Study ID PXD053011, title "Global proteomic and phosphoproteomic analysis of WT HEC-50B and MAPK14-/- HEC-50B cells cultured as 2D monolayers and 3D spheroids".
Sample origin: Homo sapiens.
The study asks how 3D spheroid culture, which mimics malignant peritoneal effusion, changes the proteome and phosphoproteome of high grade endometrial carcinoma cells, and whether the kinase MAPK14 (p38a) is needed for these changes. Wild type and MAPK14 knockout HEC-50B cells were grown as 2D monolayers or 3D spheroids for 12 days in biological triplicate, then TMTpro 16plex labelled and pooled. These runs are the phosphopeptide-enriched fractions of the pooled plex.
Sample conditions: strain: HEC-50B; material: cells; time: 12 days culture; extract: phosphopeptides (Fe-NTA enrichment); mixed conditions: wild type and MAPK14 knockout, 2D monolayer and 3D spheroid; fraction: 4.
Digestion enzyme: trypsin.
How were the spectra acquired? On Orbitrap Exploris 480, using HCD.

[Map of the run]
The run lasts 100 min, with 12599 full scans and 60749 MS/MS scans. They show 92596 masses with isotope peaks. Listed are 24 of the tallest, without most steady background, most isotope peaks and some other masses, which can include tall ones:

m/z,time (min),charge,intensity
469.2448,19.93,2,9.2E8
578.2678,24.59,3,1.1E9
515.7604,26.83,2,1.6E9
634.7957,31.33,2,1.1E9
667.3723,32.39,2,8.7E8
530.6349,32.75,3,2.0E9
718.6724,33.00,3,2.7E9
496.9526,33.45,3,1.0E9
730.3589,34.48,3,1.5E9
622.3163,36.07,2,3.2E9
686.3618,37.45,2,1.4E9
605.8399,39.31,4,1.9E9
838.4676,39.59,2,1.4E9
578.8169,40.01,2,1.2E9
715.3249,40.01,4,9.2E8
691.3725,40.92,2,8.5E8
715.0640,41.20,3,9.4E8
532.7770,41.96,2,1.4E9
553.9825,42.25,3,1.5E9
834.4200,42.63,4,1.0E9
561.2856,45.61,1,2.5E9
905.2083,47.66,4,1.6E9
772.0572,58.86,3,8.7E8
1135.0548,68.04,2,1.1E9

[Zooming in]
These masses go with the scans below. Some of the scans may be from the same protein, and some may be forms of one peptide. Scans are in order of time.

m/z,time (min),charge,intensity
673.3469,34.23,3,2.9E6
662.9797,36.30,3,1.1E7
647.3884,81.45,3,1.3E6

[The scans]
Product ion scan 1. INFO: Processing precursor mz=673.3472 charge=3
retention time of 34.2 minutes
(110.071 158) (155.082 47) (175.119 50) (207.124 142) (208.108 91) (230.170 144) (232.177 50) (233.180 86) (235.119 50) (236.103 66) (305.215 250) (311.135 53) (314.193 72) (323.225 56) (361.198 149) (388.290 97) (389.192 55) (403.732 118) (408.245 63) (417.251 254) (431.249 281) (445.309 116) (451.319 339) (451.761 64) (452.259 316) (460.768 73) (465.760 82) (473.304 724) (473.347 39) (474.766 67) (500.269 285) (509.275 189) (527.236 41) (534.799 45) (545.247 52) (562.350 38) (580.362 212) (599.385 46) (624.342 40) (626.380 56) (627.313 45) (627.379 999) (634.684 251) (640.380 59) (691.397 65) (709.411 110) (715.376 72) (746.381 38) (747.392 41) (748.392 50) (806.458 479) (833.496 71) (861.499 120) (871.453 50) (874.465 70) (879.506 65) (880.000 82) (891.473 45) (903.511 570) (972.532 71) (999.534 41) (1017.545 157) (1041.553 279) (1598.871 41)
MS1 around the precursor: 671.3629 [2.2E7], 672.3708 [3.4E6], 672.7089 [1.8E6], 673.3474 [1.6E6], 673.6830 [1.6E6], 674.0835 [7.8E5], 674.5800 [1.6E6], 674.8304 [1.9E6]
Peptide call: (tmtpro)-PAPGPHSS(ph)PPEEK(tmtpro) (prob. 90%); else (tmtpro)-PAPGPHS(ph)SPPEEK(tmtpro) (prob. 10%)
These differ only in where the modification sits.
Source protein: Paired amphipathic helix protein Sin3b (SIN3B, O75182)
Fragment matches under the best match: 110.07 H immonium | 155.08 int PG | 207.12 int PH-CO | 235.12 int PH | 305.22 intact tag | 389.19 int PGPH | 403.73 y4++ | 431.25 b6++ | 445.31 a2+ | 451.32 y1+ | 452.26 y5++ | 465.76 b7-H2O++ | 473.30 b2+ | 474.77 b7++ | 509.28 b8-H3PO4++ | 562.35 y2-H2O+ | 580.36 y2+ | 599.39 a4+ | 627.38 b4+ | 691.40 y3-H2O+ | 709.41 y3+ | 806.46 y4+ | 903.51 y5+ | 972.53 y6-H3PO4+ | 1017.55 b8-H3PO4+

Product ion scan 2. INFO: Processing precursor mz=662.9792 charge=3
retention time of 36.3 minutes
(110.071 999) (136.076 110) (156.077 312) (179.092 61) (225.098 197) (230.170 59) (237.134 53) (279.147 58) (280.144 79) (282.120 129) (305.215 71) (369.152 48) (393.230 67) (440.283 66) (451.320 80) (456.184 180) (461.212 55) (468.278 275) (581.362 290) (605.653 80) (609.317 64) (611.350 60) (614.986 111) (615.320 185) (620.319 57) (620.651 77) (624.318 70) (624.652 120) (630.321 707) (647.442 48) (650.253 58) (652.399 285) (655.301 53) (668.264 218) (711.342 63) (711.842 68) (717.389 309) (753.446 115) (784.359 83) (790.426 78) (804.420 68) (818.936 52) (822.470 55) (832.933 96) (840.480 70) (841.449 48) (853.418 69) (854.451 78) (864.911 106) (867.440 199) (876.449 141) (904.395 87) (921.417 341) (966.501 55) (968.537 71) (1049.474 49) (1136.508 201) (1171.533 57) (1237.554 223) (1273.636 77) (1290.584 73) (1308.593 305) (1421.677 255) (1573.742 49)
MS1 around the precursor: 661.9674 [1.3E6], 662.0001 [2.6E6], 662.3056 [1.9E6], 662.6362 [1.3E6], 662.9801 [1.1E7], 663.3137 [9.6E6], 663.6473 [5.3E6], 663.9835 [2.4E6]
Peptide call: (tmtpro)-YLATSQPRPDSSGS(ph)H (prob. 99%)
Source protein: Protein tweety homolog 3 (TTYH3, Q9C0H2)
Fragment matches: 110.07 H immonium | 136.08 Y immonium | 156.08 y1+ | 225.10 y2-H3PO4+ | 282.12 y3-H3PO4+ | 305.22 intact tag | 369.15 y4-H3PO4+ | 440.28 a1+ | 456.18 y5-H3PO4+ | 461.21 y9-H3PO4++ | 468.28 b1+ | 581.36 b2+ | 611.35 b8++ | 630.32 prec-H3PO4+++ | 652.40 b3+ | 668.26 y12++ | 711.34 y14-H3PO4++ | 711.84 y14-H3PO4++ M+1 | 717.39 b10++ | 753.45 b4+ | 804.42 b12++ | 822.47 b5-H2O+ | 832.93 b13++ | 840.48 b5+ | 867.44 b14-H3PO4++ | 921.42 y9-H3PO4+ | 968.54 b6+ | 1049.47 y10-H3PO4+ | 1136.51 y11-H3PO4+ | 1237.55 y12-H3PO4+ | 1308.59 y13-H3PO4+ | 1421.68 y14-H3PO4+

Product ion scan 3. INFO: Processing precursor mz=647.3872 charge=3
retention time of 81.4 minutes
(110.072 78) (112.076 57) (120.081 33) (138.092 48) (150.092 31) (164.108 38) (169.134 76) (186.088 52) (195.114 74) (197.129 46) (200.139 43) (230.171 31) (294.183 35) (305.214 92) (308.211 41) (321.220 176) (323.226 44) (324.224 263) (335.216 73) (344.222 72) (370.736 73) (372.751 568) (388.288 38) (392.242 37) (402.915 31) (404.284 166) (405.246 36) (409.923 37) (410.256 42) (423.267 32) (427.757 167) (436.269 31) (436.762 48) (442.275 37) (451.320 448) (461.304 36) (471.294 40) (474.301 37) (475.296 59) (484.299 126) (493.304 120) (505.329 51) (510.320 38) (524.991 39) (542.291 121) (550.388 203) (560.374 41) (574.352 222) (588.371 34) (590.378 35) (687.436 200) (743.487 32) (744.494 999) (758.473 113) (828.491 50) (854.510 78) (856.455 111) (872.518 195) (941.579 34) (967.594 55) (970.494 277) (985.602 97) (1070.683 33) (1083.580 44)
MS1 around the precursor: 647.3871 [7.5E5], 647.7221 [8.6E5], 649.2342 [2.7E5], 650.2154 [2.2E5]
Peptide call: (tmtpro)-VTS(ph)LANLIPPVK(tmtpro) (prob. 98%)
Source protein: Rho guanine nucleotide exchange factor 3 (ARHGEF3, Q9NR81)
Fragment matches: 169.13 int PV-CO | 186.09 int AN | 195.11 int PP | 197.13 int PV | 294.18 int PPV | 305.21 intact tag | 324.22 y3++ | 372.75 y4++ | 404.28 b1+ | 451.32 y1+ | 505.33 b2+ | 550.39 y2+ | 574.35 b3-H3PO4+ | 687.44 b4-H3PO4+ | 744.49 y4+ | 758.47 b5-H3PO4+ | 856.46 b5+ | 872.52 b6-H3PO4+ | 970.49 b6+ | 985.60 b7-H3PO4+ | 1083.58 b7+

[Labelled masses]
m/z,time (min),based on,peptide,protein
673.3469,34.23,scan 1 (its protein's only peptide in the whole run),(tmtpro)-PAPGPHSS(ph)PPEEK(tmtpro) (site uncertain),SIN3B (rests on one peptide)
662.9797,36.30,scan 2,(tmtpro)-YLATSQPRPDSSGS(ph)H,TTYH3
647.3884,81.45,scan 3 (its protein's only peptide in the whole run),(tmtpro)-VTS(ph)LANLIPPVK(tmtpro),ARHGEF3 (rests on one peptide)